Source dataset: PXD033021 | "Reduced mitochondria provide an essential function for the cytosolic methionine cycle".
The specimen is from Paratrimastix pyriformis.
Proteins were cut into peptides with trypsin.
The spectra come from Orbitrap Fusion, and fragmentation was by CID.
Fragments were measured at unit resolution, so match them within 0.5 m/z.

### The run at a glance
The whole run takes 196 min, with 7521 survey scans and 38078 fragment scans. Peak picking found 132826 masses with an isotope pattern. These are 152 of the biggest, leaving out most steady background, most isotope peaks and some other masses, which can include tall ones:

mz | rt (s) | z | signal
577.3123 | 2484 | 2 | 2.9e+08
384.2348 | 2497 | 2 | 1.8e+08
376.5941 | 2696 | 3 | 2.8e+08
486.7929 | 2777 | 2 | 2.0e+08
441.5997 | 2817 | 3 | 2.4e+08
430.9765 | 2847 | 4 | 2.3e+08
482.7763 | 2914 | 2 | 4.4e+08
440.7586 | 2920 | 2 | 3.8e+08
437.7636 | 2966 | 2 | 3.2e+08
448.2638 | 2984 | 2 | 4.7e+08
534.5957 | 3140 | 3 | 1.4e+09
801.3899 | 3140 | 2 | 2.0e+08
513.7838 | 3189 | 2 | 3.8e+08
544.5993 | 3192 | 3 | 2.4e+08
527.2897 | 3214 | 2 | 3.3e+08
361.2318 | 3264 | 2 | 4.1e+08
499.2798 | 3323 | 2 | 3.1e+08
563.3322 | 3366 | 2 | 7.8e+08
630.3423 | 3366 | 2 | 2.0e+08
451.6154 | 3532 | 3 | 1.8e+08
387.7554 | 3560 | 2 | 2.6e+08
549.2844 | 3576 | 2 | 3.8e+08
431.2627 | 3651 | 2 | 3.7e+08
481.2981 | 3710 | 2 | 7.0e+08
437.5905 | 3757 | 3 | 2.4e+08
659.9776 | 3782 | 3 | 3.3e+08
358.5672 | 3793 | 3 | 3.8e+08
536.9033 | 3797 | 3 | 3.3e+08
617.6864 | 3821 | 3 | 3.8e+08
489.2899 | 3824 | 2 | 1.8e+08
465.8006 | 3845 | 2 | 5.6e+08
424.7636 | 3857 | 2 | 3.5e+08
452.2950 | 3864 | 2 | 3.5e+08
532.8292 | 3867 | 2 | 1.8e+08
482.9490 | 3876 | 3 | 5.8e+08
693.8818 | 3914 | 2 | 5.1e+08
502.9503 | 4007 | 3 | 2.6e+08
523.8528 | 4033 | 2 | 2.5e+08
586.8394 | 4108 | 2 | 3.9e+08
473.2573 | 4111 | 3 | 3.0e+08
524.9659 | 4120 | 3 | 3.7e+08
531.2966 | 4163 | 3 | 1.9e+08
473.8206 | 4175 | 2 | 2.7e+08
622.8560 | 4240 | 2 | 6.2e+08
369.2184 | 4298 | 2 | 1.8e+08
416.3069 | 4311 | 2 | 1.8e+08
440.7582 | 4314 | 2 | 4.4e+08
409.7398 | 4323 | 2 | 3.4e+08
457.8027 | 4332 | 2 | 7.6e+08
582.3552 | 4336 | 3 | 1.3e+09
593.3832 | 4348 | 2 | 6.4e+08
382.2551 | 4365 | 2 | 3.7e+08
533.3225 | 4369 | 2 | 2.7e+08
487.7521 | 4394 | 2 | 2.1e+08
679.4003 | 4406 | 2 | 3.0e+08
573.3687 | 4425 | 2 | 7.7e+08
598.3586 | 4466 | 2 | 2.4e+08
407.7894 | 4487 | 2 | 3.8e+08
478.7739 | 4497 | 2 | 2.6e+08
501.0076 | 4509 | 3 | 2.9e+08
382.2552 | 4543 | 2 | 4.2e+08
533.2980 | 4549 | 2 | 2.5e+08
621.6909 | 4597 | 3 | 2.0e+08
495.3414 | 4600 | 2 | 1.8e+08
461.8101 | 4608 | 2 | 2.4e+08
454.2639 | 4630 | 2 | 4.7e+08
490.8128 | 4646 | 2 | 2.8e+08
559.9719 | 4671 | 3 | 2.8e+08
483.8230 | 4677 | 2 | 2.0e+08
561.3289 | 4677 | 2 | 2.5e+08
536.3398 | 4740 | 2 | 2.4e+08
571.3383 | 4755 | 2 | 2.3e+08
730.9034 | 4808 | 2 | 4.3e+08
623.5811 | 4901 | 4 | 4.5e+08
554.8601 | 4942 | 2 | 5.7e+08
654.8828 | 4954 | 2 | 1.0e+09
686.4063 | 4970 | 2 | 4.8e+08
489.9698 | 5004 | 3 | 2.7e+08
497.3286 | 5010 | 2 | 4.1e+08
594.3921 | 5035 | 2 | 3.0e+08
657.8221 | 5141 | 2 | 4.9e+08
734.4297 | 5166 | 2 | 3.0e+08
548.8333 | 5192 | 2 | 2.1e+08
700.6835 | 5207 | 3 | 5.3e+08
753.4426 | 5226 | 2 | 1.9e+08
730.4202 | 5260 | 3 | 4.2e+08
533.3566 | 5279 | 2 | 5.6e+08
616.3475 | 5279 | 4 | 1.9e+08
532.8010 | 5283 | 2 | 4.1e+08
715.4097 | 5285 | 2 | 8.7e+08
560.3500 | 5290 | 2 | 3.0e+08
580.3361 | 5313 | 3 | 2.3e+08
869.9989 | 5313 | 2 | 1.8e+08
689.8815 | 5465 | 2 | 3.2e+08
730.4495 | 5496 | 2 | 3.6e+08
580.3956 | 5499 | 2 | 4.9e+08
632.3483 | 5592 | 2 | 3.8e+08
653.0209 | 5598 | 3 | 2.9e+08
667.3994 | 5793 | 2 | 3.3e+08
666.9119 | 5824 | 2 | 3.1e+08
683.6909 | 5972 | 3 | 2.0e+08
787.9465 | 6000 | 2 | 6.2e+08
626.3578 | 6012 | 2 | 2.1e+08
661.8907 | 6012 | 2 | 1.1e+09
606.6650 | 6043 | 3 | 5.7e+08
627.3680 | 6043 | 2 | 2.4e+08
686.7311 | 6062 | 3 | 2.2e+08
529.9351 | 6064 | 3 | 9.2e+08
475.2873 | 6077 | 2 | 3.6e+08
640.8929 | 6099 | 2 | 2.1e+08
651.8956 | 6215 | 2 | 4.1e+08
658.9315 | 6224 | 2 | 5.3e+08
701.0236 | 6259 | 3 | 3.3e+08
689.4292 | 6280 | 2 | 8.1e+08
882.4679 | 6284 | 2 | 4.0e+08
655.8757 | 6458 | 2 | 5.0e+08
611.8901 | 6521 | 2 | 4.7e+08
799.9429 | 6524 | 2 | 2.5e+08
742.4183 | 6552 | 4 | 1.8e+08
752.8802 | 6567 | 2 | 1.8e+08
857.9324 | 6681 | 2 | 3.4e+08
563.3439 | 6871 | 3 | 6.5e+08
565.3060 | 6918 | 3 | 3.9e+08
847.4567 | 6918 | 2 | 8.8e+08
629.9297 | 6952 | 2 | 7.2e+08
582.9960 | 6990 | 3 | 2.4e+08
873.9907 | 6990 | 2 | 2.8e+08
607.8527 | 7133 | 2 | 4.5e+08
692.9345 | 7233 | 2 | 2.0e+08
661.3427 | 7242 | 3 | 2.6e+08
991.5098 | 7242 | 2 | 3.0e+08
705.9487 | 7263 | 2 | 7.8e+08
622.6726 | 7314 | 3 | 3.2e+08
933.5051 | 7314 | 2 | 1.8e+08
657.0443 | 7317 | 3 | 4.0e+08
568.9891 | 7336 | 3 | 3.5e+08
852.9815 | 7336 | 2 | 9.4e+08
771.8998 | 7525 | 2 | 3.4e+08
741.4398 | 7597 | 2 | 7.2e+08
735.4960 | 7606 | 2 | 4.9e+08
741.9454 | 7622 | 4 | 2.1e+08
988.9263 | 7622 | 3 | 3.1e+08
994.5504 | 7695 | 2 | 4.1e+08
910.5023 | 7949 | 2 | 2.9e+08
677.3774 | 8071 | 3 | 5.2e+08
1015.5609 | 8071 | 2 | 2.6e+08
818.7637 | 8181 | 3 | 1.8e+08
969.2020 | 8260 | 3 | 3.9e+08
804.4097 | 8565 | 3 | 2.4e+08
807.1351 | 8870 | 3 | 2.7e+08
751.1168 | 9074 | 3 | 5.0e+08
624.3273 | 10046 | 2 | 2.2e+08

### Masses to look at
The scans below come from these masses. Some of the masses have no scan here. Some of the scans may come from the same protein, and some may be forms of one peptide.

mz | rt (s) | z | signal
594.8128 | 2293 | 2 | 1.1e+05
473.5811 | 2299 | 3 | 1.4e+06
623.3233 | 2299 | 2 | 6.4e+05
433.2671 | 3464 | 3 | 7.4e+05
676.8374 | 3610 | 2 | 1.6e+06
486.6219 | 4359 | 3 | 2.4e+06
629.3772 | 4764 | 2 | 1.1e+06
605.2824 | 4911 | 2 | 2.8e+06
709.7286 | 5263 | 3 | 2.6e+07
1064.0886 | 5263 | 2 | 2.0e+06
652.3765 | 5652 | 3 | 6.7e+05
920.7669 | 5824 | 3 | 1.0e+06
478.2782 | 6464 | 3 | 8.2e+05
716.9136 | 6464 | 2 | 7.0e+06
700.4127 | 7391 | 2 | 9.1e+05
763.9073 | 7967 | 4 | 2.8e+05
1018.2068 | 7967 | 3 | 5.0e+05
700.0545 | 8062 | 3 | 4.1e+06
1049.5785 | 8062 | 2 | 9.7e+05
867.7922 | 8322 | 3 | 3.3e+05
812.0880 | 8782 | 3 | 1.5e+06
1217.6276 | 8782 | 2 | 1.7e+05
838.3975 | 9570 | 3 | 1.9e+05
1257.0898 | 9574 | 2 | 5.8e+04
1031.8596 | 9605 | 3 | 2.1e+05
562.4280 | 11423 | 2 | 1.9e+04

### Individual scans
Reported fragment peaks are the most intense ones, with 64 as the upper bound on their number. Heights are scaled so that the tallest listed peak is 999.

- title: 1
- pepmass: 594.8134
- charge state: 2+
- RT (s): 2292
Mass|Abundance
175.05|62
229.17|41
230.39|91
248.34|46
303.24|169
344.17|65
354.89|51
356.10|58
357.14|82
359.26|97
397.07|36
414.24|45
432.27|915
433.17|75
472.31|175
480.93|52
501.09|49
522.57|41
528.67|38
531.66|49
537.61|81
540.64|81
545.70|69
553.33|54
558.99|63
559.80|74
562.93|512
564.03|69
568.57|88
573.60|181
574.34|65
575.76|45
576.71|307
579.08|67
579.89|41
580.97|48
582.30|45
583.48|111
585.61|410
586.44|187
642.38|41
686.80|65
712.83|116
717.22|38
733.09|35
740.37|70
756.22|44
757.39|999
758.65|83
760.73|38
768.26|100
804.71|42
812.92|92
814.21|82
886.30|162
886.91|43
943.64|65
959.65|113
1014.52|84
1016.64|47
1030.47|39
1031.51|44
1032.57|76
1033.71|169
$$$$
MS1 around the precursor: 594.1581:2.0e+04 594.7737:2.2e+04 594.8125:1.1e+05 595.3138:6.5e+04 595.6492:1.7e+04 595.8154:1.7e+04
Likeliest peptide: [+229.1629]-NQIGDEGAR (0.95)
Fragment assignments: 175.05 (y1) | 229.17 (y2-NH3) | 303.24 (y3) | 344.17 (b1) | 359.26 (y7 2+) | 432.27 (y4) | 433.17 (y4 13C) | 472.31 (b2) | 585.61 (precursor-H2O 2+) | 642.38 (b4) | 740.37 (b5-NH3) | 757.39 (b5) | 943.64 (b7) | 1014.52 (b8)

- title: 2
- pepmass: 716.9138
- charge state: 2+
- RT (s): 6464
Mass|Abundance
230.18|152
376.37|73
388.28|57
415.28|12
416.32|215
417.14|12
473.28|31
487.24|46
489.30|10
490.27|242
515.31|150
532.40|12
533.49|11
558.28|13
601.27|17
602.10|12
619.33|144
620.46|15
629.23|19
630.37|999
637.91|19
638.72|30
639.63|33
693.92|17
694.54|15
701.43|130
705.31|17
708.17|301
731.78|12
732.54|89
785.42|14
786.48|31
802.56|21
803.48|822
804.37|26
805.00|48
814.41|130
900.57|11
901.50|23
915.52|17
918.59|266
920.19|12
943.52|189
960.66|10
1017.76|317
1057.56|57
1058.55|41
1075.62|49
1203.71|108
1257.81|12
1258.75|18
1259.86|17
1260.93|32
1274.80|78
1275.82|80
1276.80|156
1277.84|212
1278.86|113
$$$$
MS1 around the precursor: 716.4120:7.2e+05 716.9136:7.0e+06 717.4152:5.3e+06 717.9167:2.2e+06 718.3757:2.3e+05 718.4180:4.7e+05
Likeliest peptide: [+229.1629]-WVDALENK[+229.1629] (0.99)
Fragment assignments: 376.37 (y1) | 388.28 (a1) | 416.32 (b1) | 417.14 (b1 13C) | 473.28 (y2-NH3) | 487.24 (a2) | 490.27 (y2) | 515.31 (b2) | 619.33 (y3) | 620.46 (y3 13C) | 630.37 (b3) | 701.43 (b4) | 708.17 (precursor-H2O 2+) | 732.54 (y4) | 803.48 (y5) | 804.37 (y5 13C) | 814.41 (b5) | 901.50 (y6-NH3) | 918.59 (y6) | 943.52 (b6) | 1017.76 (y7) | 1057.56 (b7) | 1058.55 (b7 13C)

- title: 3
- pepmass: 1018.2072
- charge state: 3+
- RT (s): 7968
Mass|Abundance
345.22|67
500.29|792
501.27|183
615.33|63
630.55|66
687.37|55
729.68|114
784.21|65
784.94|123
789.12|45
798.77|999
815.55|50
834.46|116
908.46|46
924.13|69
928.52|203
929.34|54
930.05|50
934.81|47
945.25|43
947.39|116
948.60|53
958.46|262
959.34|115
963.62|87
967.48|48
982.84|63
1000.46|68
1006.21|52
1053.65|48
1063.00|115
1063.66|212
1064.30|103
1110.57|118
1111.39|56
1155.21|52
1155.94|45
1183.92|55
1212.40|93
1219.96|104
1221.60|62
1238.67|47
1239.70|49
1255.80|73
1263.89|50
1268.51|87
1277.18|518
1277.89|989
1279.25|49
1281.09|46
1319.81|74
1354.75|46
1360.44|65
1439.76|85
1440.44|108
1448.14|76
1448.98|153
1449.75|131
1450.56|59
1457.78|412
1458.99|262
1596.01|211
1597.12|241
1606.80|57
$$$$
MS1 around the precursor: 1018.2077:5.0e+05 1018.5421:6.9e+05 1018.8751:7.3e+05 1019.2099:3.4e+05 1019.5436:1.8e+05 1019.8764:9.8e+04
Likeliest peptide: [+229.1629]-DATLGFLYQK[+229.1629]PPGYDALEDPVER (0.99)
Fragment assignments: 345.22 (b1) | 500.29 (y4) | 501.27 (y4 13C) | 615.33 (y5) | 687.37 (b5) | 729.68 (y13 2+) | 798.77 (b10 2+) | 834.46 (b6) | 908.46 (y14 2+) | 924.13 (b13 2+) | 928.52 (y8) | 929.34 (y8 13C) | 1053.65 (y16 2+) | 1063.00 (b15 2+) | 1110.57 (b8) | 1111.39 (b8 13C) | 1155.21 (b17 2+) | 1183.92 (y18 2+) | 1212.40 (y19 2+) | 1219.96 (b18 2+) | 1221.60 (b9-NH3) | 1238.67 (b9) | 1268.51 (y20 2+ or b19-H2O 2+) | 1277.18 (b19 2+) | 1354.75 (y22 2+) | 1439.76 (b22 2+) | 1457.78 (y13) | 1596.01 (b10) | 1597.12 (b10 13C)

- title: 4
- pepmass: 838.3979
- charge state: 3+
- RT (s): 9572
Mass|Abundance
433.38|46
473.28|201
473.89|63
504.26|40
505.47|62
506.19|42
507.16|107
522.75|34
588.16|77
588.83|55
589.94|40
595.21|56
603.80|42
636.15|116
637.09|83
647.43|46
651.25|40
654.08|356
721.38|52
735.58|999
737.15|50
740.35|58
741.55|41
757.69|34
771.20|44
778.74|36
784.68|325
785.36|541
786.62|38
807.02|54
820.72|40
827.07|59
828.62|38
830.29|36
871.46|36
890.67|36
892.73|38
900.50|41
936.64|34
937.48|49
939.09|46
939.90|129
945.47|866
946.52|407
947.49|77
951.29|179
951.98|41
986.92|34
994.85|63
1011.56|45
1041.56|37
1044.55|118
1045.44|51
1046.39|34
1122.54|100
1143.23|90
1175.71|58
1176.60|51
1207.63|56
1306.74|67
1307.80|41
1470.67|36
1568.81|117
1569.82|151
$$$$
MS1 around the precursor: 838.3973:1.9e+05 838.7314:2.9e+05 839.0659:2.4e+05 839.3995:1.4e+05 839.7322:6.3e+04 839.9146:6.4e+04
Likeliest peptide: [+229.1629]-LPTLDMC[+57.0215]DMYVPLVEGC[+57.0215]DR (0.99)
Fragment assignments: 473.28 (y8 2+) | 507.16 (y4) | 522.75 (y9 2+) | 636.15 (y5) | 654.08 (b9 2+) | 735.58 (b10 2+ or y6) | 785.36 (b11 2+) | 900.50 (b6) | 939.90 (b14 2+) | 945.47 (y8) | 946.52 (y8 13C) | 986.92 (y16 2+) | 1044.55 (y9) | 1045.44 (y9 13C) | 1175.71 (b8) | 1176.60 (b8 13C) | 1207.63 (y10) | 1306.74 (b9) | 1307.80 (b9 13C) | 1568.81 (b11)

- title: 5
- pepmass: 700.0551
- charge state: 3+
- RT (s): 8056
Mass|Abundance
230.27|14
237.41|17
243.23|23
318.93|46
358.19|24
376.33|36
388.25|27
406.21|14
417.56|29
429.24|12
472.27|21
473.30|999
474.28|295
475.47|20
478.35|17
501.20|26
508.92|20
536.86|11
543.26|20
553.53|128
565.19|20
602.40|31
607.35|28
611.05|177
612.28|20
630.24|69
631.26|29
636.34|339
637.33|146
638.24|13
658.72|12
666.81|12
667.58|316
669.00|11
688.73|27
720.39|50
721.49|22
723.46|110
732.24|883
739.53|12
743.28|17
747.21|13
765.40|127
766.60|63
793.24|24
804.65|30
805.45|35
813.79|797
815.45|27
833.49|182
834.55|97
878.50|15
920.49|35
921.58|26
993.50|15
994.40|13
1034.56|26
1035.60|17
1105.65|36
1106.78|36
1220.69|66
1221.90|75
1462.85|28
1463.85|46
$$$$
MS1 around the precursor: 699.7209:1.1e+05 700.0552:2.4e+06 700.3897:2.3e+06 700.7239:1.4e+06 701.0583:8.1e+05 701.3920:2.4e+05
Likeliest peptide: [+229.1629]-TFELLSNADLEYPK[+229.1629] (0.99)
Fragment assignments: 318.93 (y3 2+) | 358.19 (y1-H2O) | 376.33 (y1) | 473.30 (y2) | 474.28 (y2 13C) | 508.92 (b7-H2O 2+) | 553.53 (b8 2+) | 607.35 (b3) | 611.05 (b9 2+) | 636.34 (y3) | 637.33 (y3 13C) | 667.58 (b10 2+) | 720.39 (b4) | 721.49 (b4 13C) | 732.24 (b11 2+) | 765.40 (y4) | 805.45 (a5) | 813.79 (b12 2+) | 815.45 (b5-H2O) | 833.49 (b5) | 834.55 (b5 13C) | 878.50 (y5) | 920.49 (b6) | 921.58 (b6 13C) | 993.50 (y6) | 1034.56 (b7) | 1035.60 (b7 13C) | 1105.65 (b8) | 1220.69 (b9) | 1462.85 (b11)

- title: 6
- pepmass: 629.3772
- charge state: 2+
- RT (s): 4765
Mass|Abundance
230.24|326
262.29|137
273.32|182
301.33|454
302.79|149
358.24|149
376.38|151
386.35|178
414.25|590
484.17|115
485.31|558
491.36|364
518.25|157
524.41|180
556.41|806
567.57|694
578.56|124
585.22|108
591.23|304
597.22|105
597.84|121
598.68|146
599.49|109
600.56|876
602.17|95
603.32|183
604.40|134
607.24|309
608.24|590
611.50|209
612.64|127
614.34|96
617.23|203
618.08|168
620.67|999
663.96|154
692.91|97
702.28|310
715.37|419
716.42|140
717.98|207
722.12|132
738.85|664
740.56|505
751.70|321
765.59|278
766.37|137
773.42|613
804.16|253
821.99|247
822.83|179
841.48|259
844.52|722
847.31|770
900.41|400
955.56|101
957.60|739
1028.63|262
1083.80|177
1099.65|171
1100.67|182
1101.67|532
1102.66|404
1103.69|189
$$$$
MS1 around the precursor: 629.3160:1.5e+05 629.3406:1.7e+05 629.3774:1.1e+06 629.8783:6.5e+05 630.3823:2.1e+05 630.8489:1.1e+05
Likeliest peptide: [+229.1629]-ALAAALTQNR (0.95)
Fragment assignments: 273.32 (a1) | 301.33 (b1) | 386.35 (a2) | 414.25 (b2) | 485.31 (b3) | 518.25 (y4) | 556.41 (b4) | 614.34 (y5-NH3) | 620.67 (precursor-H2O 2+) | 702.28 (y6) | 740.56 (b6) | 773.42 (y7) | 841.48 (b7) | 844.52 (y8) | 957.60 (y9) | 1083.80 (b9)

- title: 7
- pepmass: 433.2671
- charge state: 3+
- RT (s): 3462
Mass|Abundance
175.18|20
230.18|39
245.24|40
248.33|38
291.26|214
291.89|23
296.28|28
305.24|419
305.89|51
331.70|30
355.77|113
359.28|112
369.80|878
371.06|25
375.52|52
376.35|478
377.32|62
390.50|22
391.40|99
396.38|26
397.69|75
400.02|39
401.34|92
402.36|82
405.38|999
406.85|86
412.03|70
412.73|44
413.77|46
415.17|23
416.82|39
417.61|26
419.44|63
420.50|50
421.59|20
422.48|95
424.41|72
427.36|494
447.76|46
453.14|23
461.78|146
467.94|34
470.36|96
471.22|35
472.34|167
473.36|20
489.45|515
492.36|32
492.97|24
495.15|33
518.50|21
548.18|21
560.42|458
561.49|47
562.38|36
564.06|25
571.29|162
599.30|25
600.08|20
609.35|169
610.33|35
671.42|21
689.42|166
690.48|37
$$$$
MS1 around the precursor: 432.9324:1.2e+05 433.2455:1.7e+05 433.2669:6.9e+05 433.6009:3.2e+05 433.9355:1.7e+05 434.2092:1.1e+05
Likeliest peptide: [+229.1629]-EIHEALK[+229.1629] (0.99)
Fragment assignments: 305.24 (b3 2+) | 359.28 (b1) | 369.80 (b4 2+) | 376.35 (y1) | 377.32 (y1 13C) | 405.38 (b5 2+) | 413.77 (y5 2+) | 427.36 (precursor-H2O 3+) | 470.36 (y6 2+) | 472.34 (b2) | 473.36 (b2 13C) | 489.45 (y2) | 560.42 (y3) | 561.49 (y3 13C) | 609.35 (b3) | 610.33 (b3 13C) | 689.42 (y4) | 690.48 (y4 13C)

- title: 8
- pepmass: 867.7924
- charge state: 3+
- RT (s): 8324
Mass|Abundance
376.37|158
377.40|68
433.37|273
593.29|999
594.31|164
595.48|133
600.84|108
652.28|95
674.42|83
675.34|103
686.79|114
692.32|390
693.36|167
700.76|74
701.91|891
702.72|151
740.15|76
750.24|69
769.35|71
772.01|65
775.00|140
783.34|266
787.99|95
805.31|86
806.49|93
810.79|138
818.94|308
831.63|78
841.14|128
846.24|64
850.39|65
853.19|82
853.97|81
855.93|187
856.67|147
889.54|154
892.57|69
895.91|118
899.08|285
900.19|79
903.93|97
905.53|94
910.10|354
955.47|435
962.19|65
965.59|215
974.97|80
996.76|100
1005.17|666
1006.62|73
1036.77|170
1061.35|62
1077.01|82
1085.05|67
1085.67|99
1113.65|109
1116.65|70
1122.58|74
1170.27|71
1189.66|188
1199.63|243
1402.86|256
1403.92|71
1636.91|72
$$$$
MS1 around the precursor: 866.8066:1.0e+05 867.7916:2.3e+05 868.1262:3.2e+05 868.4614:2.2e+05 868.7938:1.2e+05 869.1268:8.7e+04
Likeliest peptide: [+229.1629]-VC[+57.0215]SVTLSNVNVYAC[+57.0215]LVC[+57.0215]GK[+229.1629] (0.99)
Fragment assignments: 376.37 (y1) | 433.37 (y2) | 593.29 (y3) | 594.31 (y3 13C) | 652.28 (b10 2+) | 674.42 (y4-H2O) | 675.34 (b4) | 692.32 (y4) | 693.36 (y4 13C) | 701.91 (b11 2+) | 783.34 (b12 2+) | 818.94 (b13 2+) | 889.54 (b6) | 899.08 (b14 2+) | 955.47 (b15 2+) | 965.59 (y6) | 1005.17 (b16 2+) | 1085.05 (b17 2+) | 1113.65 (b18 2+) | 1189.66 (b9) | 1199.63 (y8) | 1402.86 (b11) | 1403.92 (b11 13C) | 1636.91 (b13)

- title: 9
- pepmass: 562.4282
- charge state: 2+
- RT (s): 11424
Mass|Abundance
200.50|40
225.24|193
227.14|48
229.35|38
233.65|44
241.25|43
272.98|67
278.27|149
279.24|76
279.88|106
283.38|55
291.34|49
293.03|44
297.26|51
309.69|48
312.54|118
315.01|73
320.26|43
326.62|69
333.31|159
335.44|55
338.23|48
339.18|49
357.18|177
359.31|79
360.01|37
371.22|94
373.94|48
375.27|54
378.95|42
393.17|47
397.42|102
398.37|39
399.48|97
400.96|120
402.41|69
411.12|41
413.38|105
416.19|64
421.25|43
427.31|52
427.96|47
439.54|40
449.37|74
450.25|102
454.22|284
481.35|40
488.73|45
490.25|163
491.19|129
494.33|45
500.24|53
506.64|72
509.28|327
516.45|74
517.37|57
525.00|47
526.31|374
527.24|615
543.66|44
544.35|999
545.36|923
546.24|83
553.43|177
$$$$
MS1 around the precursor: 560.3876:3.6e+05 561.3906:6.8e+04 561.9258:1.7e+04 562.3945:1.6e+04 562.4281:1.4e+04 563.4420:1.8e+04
Likeliest peptide: no confident match

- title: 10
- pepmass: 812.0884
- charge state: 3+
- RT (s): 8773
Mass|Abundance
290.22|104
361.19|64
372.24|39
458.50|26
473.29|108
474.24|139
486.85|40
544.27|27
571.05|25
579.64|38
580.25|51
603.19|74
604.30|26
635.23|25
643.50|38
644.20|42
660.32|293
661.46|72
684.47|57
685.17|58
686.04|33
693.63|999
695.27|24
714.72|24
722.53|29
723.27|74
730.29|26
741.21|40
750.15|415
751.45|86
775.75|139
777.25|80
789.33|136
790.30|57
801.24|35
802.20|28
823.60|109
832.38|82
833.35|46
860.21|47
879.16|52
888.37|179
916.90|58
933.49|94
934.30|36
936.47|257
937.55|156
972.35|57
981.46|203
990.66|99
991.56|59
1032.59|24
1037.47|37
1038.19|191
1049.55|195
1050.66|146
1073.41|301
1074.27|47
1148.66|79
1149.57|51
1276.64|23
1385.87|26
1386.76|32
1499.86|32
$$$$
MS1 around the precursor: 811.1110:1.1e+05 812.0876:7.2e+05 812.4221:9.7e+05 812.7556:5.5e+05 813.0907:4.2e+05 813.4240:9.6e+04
Likeliest peptide: [+229.1629]-AATPDFTGPAQVIFEGELADR (0.99)
Fragment assignments: 290.22 (y2) | 361.19 (y3) | 372.24 (b2) | 473.29 (b3) | 474.24 (y4) | 603.19 (y5) | 604.30 (y5 13C) | 660.32 (y6) | 661.46 (y6 13C) | 684.47 (b12-H2O 2+) | 693.63 (b12 2+) | 750.15 (b13 2+) | 751.45 (y14 2+) | 789.33 (y7) | 790.30 (y7 13C) | 823.60 (b14 2+) | 832.38 (b6) | 833.35 (b6 13C) | 879.16 (b15-H2O 2+) | 888.37 (b15 2+) | 933.49 (b7) | 934.30 (b7 13C) | 936.47 (y8) | 937.55 (y8 13C) | 981.46 (y18 2+ or b17 2+) | 990.66 (b8) | 991.56 (b8 13C) | 1037.47 (b18 2+) | 1049.55 (y9) | 1050.66 (y9 13C) | 1073.41 (b19 2+) | 1148.66 (y10) | 1149.57 (y10 13C) | 1276.64 (y11) | 1385.87 (b12)

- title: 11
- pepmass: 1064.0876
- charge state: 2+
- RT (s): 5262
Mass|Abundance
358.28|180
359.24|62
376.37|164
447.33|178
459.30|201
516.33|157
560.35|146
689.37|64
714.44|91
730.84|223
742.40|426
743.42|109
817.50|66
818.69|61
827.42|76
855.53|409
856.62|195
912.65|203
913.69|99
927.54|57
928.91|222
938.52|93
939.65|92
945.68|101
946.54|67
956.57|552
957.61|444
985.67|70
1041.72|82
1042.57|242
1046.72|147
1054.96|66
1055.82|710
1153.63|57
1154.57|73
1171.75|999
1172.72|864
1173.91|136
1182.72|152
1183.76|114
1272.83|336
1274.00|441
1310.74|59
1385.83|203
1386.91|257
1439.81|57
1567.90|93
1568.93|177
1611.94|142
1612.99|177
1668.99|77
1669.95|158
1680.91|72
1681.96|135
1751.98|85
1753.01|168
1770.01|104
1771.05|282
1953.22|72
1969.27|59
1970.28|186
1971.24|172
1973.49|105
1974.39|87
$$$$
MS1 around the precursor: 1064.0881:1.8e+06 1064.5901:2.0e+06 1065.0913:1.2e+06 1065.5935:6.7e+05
Likeliest peptide: [+229.1629]-QTGPELTPEQQELAK[+229.1629] (0.99)
Fragment assignments: 358.28 (b1) | 376.37 (y1) | 447.33 (y2) | 459.30 (b2) | 516.33 (b3) | 560.35 (y3) | 689.37 (y4) | 714.44 (a5) | 742.40 (b5) | 743.42 (b5 13C) | 817.50 (y5) | 827.42 (a6) | 855.53 (b6) | 856.62 (b6 13C) | 927.54 (y6-H2O) | 938.52 (b7-H2O) | 945.68 (y6) | 946.54 (y6 13C) | 956.57 (b7) | 1153.63 (y8-H2O) | 1171.75 (y8) | 1172.72 (y8 13C) | 1182.72 (b9) | 1183.76 (b9 13C) | 1272.83 (y9) | 1310.74 (b10) | 1385.83 (y10) | 1567.90 (b12) | 1611.94 (y12) | 1612.99 (y12 13C) | 1668.99 (y13) | 1680.91 (b13) | 1751.98 (b14) | 1753.01 (y14-NH3) | 1770.01 (y14)

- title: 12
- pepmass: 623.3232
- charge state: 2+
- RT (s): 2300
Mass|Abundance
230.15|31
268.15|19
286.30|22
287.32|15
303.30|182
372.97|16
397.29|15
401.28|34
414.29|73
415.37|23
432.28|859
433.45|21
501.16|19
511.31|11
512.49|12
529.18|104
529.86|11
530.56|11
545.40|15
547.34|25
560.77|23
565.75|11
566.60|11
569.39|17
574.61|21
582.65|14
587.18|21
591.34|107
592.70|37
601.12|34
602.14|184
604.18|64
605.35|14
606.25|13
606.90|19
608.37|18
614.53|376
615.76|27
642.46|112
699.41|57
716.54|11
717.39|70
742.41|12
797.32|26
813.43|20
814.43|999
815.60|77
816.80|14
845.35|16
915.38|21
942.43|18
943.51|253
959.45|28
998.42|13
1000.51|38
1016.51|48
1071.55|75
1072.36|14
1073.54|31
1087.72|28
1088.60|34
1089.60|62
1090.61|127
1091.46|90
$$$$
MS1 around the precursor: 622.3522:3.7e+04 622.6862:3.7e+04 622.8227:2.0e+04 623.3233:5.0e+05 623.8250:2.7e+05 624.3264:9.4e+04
Compared with scan 1, this peptide measures about 57.02 Da heavier. Shared peaks include scan 1's y3 and y4. Shifted by that mass: scan 1's b1 to 401.28 (b2 here), b5 to 814.43 (b6 here), b7 to 1000.51 (b8 here), b8 to 1071.55 (b9 here).
Likeliest peptide: [+229.1629]-GNQIGDEGAR (0.99)
Fragment assignments: 303.30 (y3) | 401.28 (b2) | 432.28 (y4) | 433.45 (y4 13C) | 529.18 (b3 or y5-H2O) | 547.34 (y5) | 587.18 (y6-NH3) | 604.18 (y6) | 605.35 (y6 13C) | 614.53 (precursor-H2O 2+) | 642.46 (b4) | 717.39 (y7) | 814.43 (b6) | 815.60 (b6 13C) | 943.51 (b7) | 959.45 (y9) | 1000.51 (b8) | 1071.55 (b9) | 1072.36 (b9 13C)

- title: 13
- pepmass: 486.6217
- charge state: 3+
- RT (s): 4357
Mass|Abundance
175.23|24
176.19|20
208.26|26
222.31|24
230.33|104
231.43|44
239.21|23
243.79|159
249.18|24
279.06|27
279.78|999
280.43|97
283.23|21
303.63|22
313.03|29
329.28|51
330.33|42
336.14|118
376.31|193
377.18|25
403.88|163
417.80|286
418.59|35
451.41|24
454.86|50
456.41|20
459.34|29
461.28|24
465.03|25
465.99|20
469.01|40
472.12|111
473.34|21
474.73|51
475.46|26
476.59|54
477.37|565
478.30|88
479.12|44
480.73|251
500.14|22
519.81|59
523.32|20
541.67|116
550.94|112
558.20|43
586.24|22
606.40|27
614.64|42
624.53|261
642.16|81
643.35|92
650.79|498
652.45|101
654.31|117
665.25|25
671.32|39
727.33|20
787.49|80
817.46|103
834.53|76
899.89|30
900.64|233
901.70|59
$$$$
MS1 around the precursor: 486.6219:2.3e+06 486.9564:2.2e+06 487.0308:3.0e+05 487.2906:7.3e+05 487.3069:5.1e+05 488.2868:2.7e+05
Likeliest peptide: [+229.1629]-GGGRTEIGRGIR (0.98)
Fragment assignments: 175.23 (y1) | 336.14 (y6 2+) | 480.73 (precursor-H2O 3+) | 787.49 (b6) | 900.64 (b7)

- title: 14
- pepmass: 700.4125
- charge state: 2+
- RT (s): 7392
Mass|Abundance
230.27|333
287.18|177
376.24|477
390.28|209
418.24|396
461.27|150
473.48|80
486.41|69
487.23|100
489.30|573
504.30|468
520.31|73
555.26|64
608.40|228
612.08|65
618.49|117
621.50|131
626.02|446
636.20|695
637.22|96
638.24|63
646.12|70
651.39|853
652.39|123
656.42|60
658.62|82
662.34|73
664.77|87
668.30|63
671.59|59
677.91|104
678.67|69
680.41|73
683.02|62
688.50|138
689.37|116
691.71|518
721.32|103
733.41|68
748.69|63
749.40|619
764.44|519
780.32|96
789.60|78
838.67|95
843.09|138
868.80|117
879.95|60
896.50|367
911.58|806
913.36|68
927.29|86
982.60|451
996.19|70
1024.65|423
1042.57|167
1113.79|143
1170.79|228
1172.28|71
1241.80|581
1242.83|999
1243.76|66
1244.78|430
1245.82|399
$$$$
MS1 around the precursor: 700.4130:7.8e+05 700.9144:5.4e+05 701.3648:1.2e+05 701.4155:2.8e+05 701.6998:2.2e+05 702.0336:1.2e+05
Likeliest peptide: [+229.1629]-GMAFLFQK[+229.1629] (0.99)
Fragment assignments: 287.18 (b1) | 376.24 (y1) | 390.28 (a2) | 418.24 (b2) | 461.27 (a3) | 486.41 (y2-H2O) | 487.23 (y2-NH3) | 489.30 (b3) | 504.30 (y2) | 636.20 (b4) | 637.22 (b4 13C) | 651.39 (y3) | 652.39 (y3 13C) | 691.71 (precursor-H2O 2+) | 749.40 (b5) | 764.44 (y4) | 896.50 (b6) | 911.58 (y5) | 982.60 (y6) | 1024.65 (b7) | 1113.79 (y7)

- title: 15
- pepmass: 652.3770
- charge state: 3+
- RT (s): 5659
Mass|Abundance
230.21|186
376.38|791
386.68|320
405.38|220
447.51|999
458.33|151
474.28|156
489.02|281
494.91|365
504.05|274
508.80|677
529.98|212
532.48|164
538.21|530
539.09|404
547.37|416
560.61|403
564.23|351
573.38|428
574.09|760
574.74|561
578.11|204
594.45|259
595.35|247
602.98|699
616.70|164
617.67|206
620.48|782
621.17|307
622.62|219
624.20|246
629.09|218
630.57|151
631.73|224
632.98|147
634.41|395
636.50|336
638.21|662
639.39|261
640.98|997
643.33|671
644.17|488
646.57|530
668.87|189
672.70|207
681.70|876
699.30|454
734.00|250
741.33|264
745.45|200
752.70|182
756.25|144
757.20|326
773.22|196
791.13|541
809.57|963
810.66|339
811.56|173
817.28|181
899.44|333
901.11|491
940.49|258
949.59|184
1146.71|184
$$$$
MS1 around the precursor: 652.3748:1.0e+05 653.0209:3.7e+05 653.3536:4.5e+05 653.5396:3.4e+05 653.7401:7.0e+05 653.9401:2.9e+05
Likeliest peptide: [+229.1629]-ENAVLHLSNQMIK[+229.1629] (0.99)
Fragment assignments: 376.38 (y1) | 447.51 (b6 2+) | 504.05 (b7 2+) | 547.37 (b8 2+) | 620.48 (y3) | 643.33 (b4) | 646.57 (precursor-H2O 3+) | 734.00 (b11 2+) | 949.59 (y6)

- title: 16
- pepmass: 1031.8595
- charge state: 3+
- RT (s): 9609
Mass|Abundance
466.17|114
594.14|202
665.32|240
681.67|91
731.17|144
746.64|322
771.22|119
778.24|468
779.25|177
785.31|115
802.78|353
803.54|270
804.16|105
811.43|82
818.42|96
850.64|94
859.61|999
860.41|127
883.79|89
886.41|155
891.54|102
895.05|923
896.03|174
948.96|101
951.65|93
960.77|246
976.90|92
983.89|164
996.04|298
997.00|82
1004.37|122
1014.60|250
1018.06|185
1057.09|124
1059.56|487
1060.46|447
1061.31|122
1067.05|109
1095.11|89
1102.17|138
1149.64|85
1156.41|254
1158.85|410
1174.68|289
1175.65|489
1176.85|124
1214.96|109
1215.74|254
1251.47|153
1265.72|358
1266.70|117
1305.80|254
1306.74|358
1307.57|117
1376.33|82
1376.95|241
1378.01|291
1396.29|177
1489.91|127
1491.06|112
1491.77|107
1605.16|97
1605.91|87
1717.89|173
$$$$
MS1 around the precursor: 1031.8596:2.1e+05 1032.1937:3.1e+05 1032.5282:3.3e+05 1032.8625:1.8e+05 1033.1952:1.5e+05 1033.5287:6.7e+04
Likeliest peptide: [+229.1629]-ISAETSWM[+15.9949]NPELLAMDPAILAQYQR (0.99)
Fragment assignments: 466.17 (y3) | 594.14 (y4) | 665.32 (y5) | 746.64 (b11 2+) | 778.24 (y6) | 779.25 (y6 13C) | 802.78 (b12 2+) | 818.42 (b6) | 850.64 (b13-H2O 2+) | 859.61 (b13 2+) | 891.54 (y7) | 895.05 (b14 2+) | 951.65 (b15-H2O 2+) | 960.77 (b15 2+) | 1004.37 (b7) | 1018.06 (b16 2+) | 1059.56 (y9) | 1102.17 (b18 2+) | 1149.64 (b19-H2O 2+) | 1158.85 (b19 2+) | 1174.68 (y10) | 1265.72 (b9) | 1266.70 (b9 13C) | 1305.80 (y11 or b22-H2O 2+) | 1376.33 (y24 2+) | 1396.29 (b23 2+) | 1489.91 (y13) | 1491.06 (y13 13C) | 1491.77 (b11) | 1717.89 (b13)

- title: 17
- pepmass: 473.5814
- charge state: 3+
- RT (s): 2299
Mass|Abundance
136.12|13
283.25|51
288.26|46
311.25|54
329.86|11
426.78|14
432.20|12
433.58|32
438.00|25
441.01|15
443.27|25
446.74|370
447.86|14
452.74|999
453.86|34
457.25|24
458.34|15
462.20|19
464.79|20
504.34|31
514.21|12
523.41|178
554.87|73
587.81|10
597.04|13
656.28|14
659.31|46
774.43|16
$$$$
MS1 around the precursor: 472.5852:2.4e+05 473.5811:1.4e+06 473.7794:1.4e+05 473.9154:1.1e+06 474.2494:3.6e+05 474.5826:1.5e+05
Likeliest peptide: no confident match

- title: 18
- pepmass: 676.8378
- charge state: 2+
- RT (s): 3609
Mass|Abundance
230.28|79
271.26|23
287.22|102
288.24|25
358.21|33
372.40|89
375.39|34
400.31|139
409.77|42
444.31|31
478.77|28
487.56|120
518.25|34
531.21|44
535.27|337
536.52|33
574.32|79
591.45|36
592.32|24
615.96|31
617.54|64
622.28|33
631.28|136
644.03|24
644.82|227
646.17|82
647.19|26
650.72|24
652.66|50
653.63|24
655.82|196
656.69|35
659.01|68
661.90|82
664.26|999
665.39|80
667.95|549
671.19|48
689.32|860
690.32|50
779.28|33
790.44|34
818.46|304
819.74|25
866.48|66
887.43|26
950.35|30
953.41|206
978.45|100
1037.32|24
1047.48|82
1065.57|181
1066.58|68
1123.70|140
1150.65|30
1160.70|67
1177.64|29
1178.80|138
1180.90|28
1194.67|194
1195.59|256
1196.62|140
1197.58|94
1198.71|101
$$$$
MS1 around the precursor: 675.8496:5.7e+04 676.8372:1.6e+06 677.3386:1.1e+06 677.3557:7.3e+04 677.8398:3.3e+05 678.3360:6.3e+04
Likeliest peptide: [+229.1629]-GLSSDEC[+57.0215]SLR (0.99)
Fragment assignments: 271.26 (y2-NH3) | 287.22 (b1) | 288.24 (y2) | 358.21 (y3-NH3) | 372.40 (a2) | 375.39 (y3) | 400.31 (b2) | 518.25 (y4-NH3) | 535.27 (y4) | 574.32 (b4) | 664.26 (y5) | 665.39 (y5 13C) | 667.95 (precursor-H2O 2+) | 689.32 (b5) | 690.32 (b5 13C) | 779.28 (y6) | 790.44 (a6) | 818.46 (b6) | 866.48 (y7) | 953.41 (y8) | 978.45 (b7) | 1047.48 (b8-H2O) | 1065.57 (b8) | 1150.65 (a9) | 1160.70 (b9-H2O)

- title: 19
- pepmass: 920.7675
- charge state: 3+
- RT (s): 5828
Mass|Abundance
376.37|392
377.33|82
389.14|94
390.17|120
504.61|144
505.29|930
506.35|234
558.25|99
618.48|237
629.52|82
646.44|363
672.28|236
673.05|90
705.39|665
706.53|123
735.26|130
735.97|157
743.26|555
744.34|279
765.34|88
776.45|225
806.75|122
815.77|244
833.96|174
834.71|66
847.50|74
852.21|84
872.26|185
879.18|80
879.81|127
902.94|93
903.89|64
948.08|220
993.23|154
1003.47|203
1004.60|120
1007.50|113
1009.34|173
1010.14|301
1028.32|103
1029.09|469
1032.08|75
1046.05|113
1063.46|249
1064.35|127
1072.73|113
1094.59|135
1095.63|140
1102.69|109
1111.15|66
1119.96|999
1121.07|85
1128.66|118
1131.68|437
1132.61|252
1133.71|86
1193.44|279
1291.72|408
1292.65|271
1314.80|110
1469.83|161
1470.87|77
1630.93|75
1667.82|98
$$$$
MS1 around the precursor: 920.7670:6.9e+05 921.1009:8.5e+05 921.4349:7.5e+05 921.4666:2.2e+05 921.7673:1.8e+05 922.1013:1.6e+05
Likeliest peptide: [+229.1629]-C[+57.0215]PANAPYQC[+57.0215]PDYSC[+57.0215]AASLEK[+229.1629] (0.99)
Fragment assignments: 376.37 (y1) | 377.33 (y1 13C) | 390.17 (b1) | 505.29 (y2) | 506.35 (y2 13C) | 558.25 (b3) | 618.48 (y3) | 629.52 (y9 2+) | 646.44 (b9 2+) | 672.28 (b4) | 705.39 (y4) | 706.53 (y4 13C) | 735.26 (y11 2+) | 743.26 (b5) | 744.34 (b5 13C) | 776.45 (y5) | 815.77 (y12 2+) | 833.96 (b12 2+) | 847.50 (y6) | 879.81 (y13 2+) | 993.23 (b15 2+) | 1003.47 (b7) | 1004.60 (b7 13C) | 1007.50 (y7) | 1009.34 (y15 2+) | 1028.32 (b16 2+) | 1094.59 (y8) | 1128.66 (b18 2+ or y18-H2O 2+) | 1131.68 (b8) | 1132.61 (b8 13C) | 1193.44 (b19 2+) | 1291.72 (b9) | 1292.65 (b9 13C) | 1469.83 (y11) | 1470.87 (y11 13C)

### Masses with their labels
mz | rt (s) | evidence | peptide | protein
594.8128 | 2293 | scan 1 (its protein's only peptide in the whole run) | [+229.1629]-NQIGDEGAR | Uncharacterized protein (A0ABQ8U9Z1) (rests on one peptide)
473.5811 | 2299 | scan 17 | unassigned | -
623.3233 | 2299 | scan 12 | [+229.1629]-GNQIGDEGAR | Uncharacterized protein (A0ABQ8U9C8)
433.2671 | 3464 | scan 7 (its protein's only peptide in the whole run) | [+229.1629]-EIHEALK[+229.1629] | E2F/DP family winged-helix DNA-binding domain-containing protein (A0ABQ8UW73) (rests on one peptide)
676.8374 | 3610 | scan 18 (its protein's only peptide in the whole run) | [+229.1629]-GLSSDEC[+57.0215]SLR | Nuclear pore complex protein Nup54 (A0ABQ8UPD0) (rests on one peptide)
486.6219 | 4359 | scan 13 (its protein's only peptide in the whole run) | [+229.1629]-GGGRTEIGRGIR | Uncharacterized protein (A0ABQ8USC7) (rests on one peptide)
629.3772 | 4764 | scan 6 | [+229.1629]-ALAAALTQNR | Uncharacterized protein (A0ABQ8U9C8)
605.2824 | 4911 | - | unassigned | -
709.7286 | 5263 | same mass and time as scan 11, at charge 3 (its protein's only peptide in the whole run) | [+229.1629]-QTGPELTPEQQELAK[+229.1629] | Transmembrane protein 208 (A0ABQ8UP94) (rests on one peptide)
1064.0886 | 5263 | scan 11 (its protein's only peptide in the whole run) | [+229.1629]-QTGPELTPEQQELAK[+229.1629] | Transmembrane protein 208 (A0ABQ8UP94) (rests on one peptide)
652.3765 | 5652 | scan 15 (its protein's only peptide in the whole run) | [+229.1629]-ENAVLHLSNQMIK[+229.1629] | Signal peptidase complex subunit 3 (A0ABQ8UBW0) (rests on one peptide)
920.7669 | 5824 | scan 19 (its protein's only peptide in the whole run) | [+229.1629]-C[+57.0215]PANAPYQC[+57.0215]PDYSC[+57.0215]AASLEK[+229.1629] | Uncharacterized protein (A0ABQ8UUQ0) (rests on one peptide)
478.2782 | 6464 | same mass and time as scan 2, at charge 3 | [+229.1629]-WVDALENK[+229.1629] | Oligoendopeptidase F (A0ABQ8UG04)
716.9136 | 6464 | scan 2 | [+229.1629]-WVDALENK[+229.1629] | Oligoendopeptidase F (A0ABQ8UG04)
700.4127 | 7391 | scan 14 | [+229.1629]-GMAFLFQK[+229.1629] | Corepressor interacting with rbpj 1 (A0ABQ8UCQ9)
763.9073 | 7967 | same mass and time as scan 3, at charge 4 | [+229.1629]-DATLGFLYQK[+229.1629]PPGYDALEDPVER | Corepressor interacting with rbpj 1 (A0ABQ8UCQ9)
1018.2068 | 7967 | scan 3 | [+229.1629]-DATLGFLYQK[+229.1629]PPGYDALEDPVER | Corepressor interacting with rbpj 1 (A0ABQ8UCQ9)
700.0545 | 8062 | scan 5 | [+229.1629]-TFELLSNADLEYPK[+229.1629] | Oligoendopeptidase F (A0ABQ8UG04)
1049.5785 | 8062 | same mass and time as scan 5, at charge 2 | [+229.1629]-TFELLSNADLEYPK[+229.1629] | Oligoendopeptidase F (A0ABQ8UG04)
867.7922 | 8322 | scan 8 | [+229.1629]-VC[+57.0215]SVTLSNVNVYAC[+57.0215]LVC[+57.0215]GK[+229.1629] | Spindle pole body protein - Sad1p (A0ABQ8UN08)
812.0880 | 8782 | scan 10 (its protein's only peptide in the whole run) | [+229.1629]-AATPDFTGPAQVIFEGELADR | Intraflagellar Transport Complex (A0ABQ8UUN1) (rests on one peptide)
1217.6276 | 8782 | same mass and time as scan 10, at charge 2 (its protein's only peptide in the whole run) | [+229.1629]-AATPDFTGPAQVIFEGELADR | Intraflagellar Transport Complex (A0ABQ8UUN1) (rests on one peptide)
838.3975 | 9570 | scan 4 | [+229.1629]-LPTLDMC[+57.0215]DMYVPLVEGC[+57.0215]DR | Oligoendopeptidase F (A0ABQ8UG04)
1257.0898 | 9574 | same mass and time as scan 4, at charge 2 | [+229.1629]-LPTLDMC[+57.0215]DMYVPLVEGC[+57.0215]DR | Oligoendopeptidase F (A0ABQ8UG04)
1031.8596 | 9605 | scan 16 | [+229.1629]-ISAETSWM[+15.9949]NPELLAMDPAILAQYQR | Oligoendopeptidase F (A0ABQ8UG04)
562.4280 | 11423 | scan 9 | unassigned | -

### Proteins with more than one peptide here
- Scans 2, 4, 5 and 16: 4 peptides of Oligoendopeptidase F (PAPYR_8097, A0ABQ8UG04). These scans cover residues 103-127, 170-183, 294-312 and 347-354 of its 629 residues.
- Scans 3 and 14: 2 peptides of Corepressor interacting with rbpj 1 (PAPYR_8597, A0ABQ8UCQ9). These scans cover residues 4-11 and 65-87 of its 431 residues.
- Scans 6 and 12: 2 peptides of Uncharacterized protein (PAPYR_8995, A0ABQ8U9C8). These scans cover residues 25-44 of its 174 residues.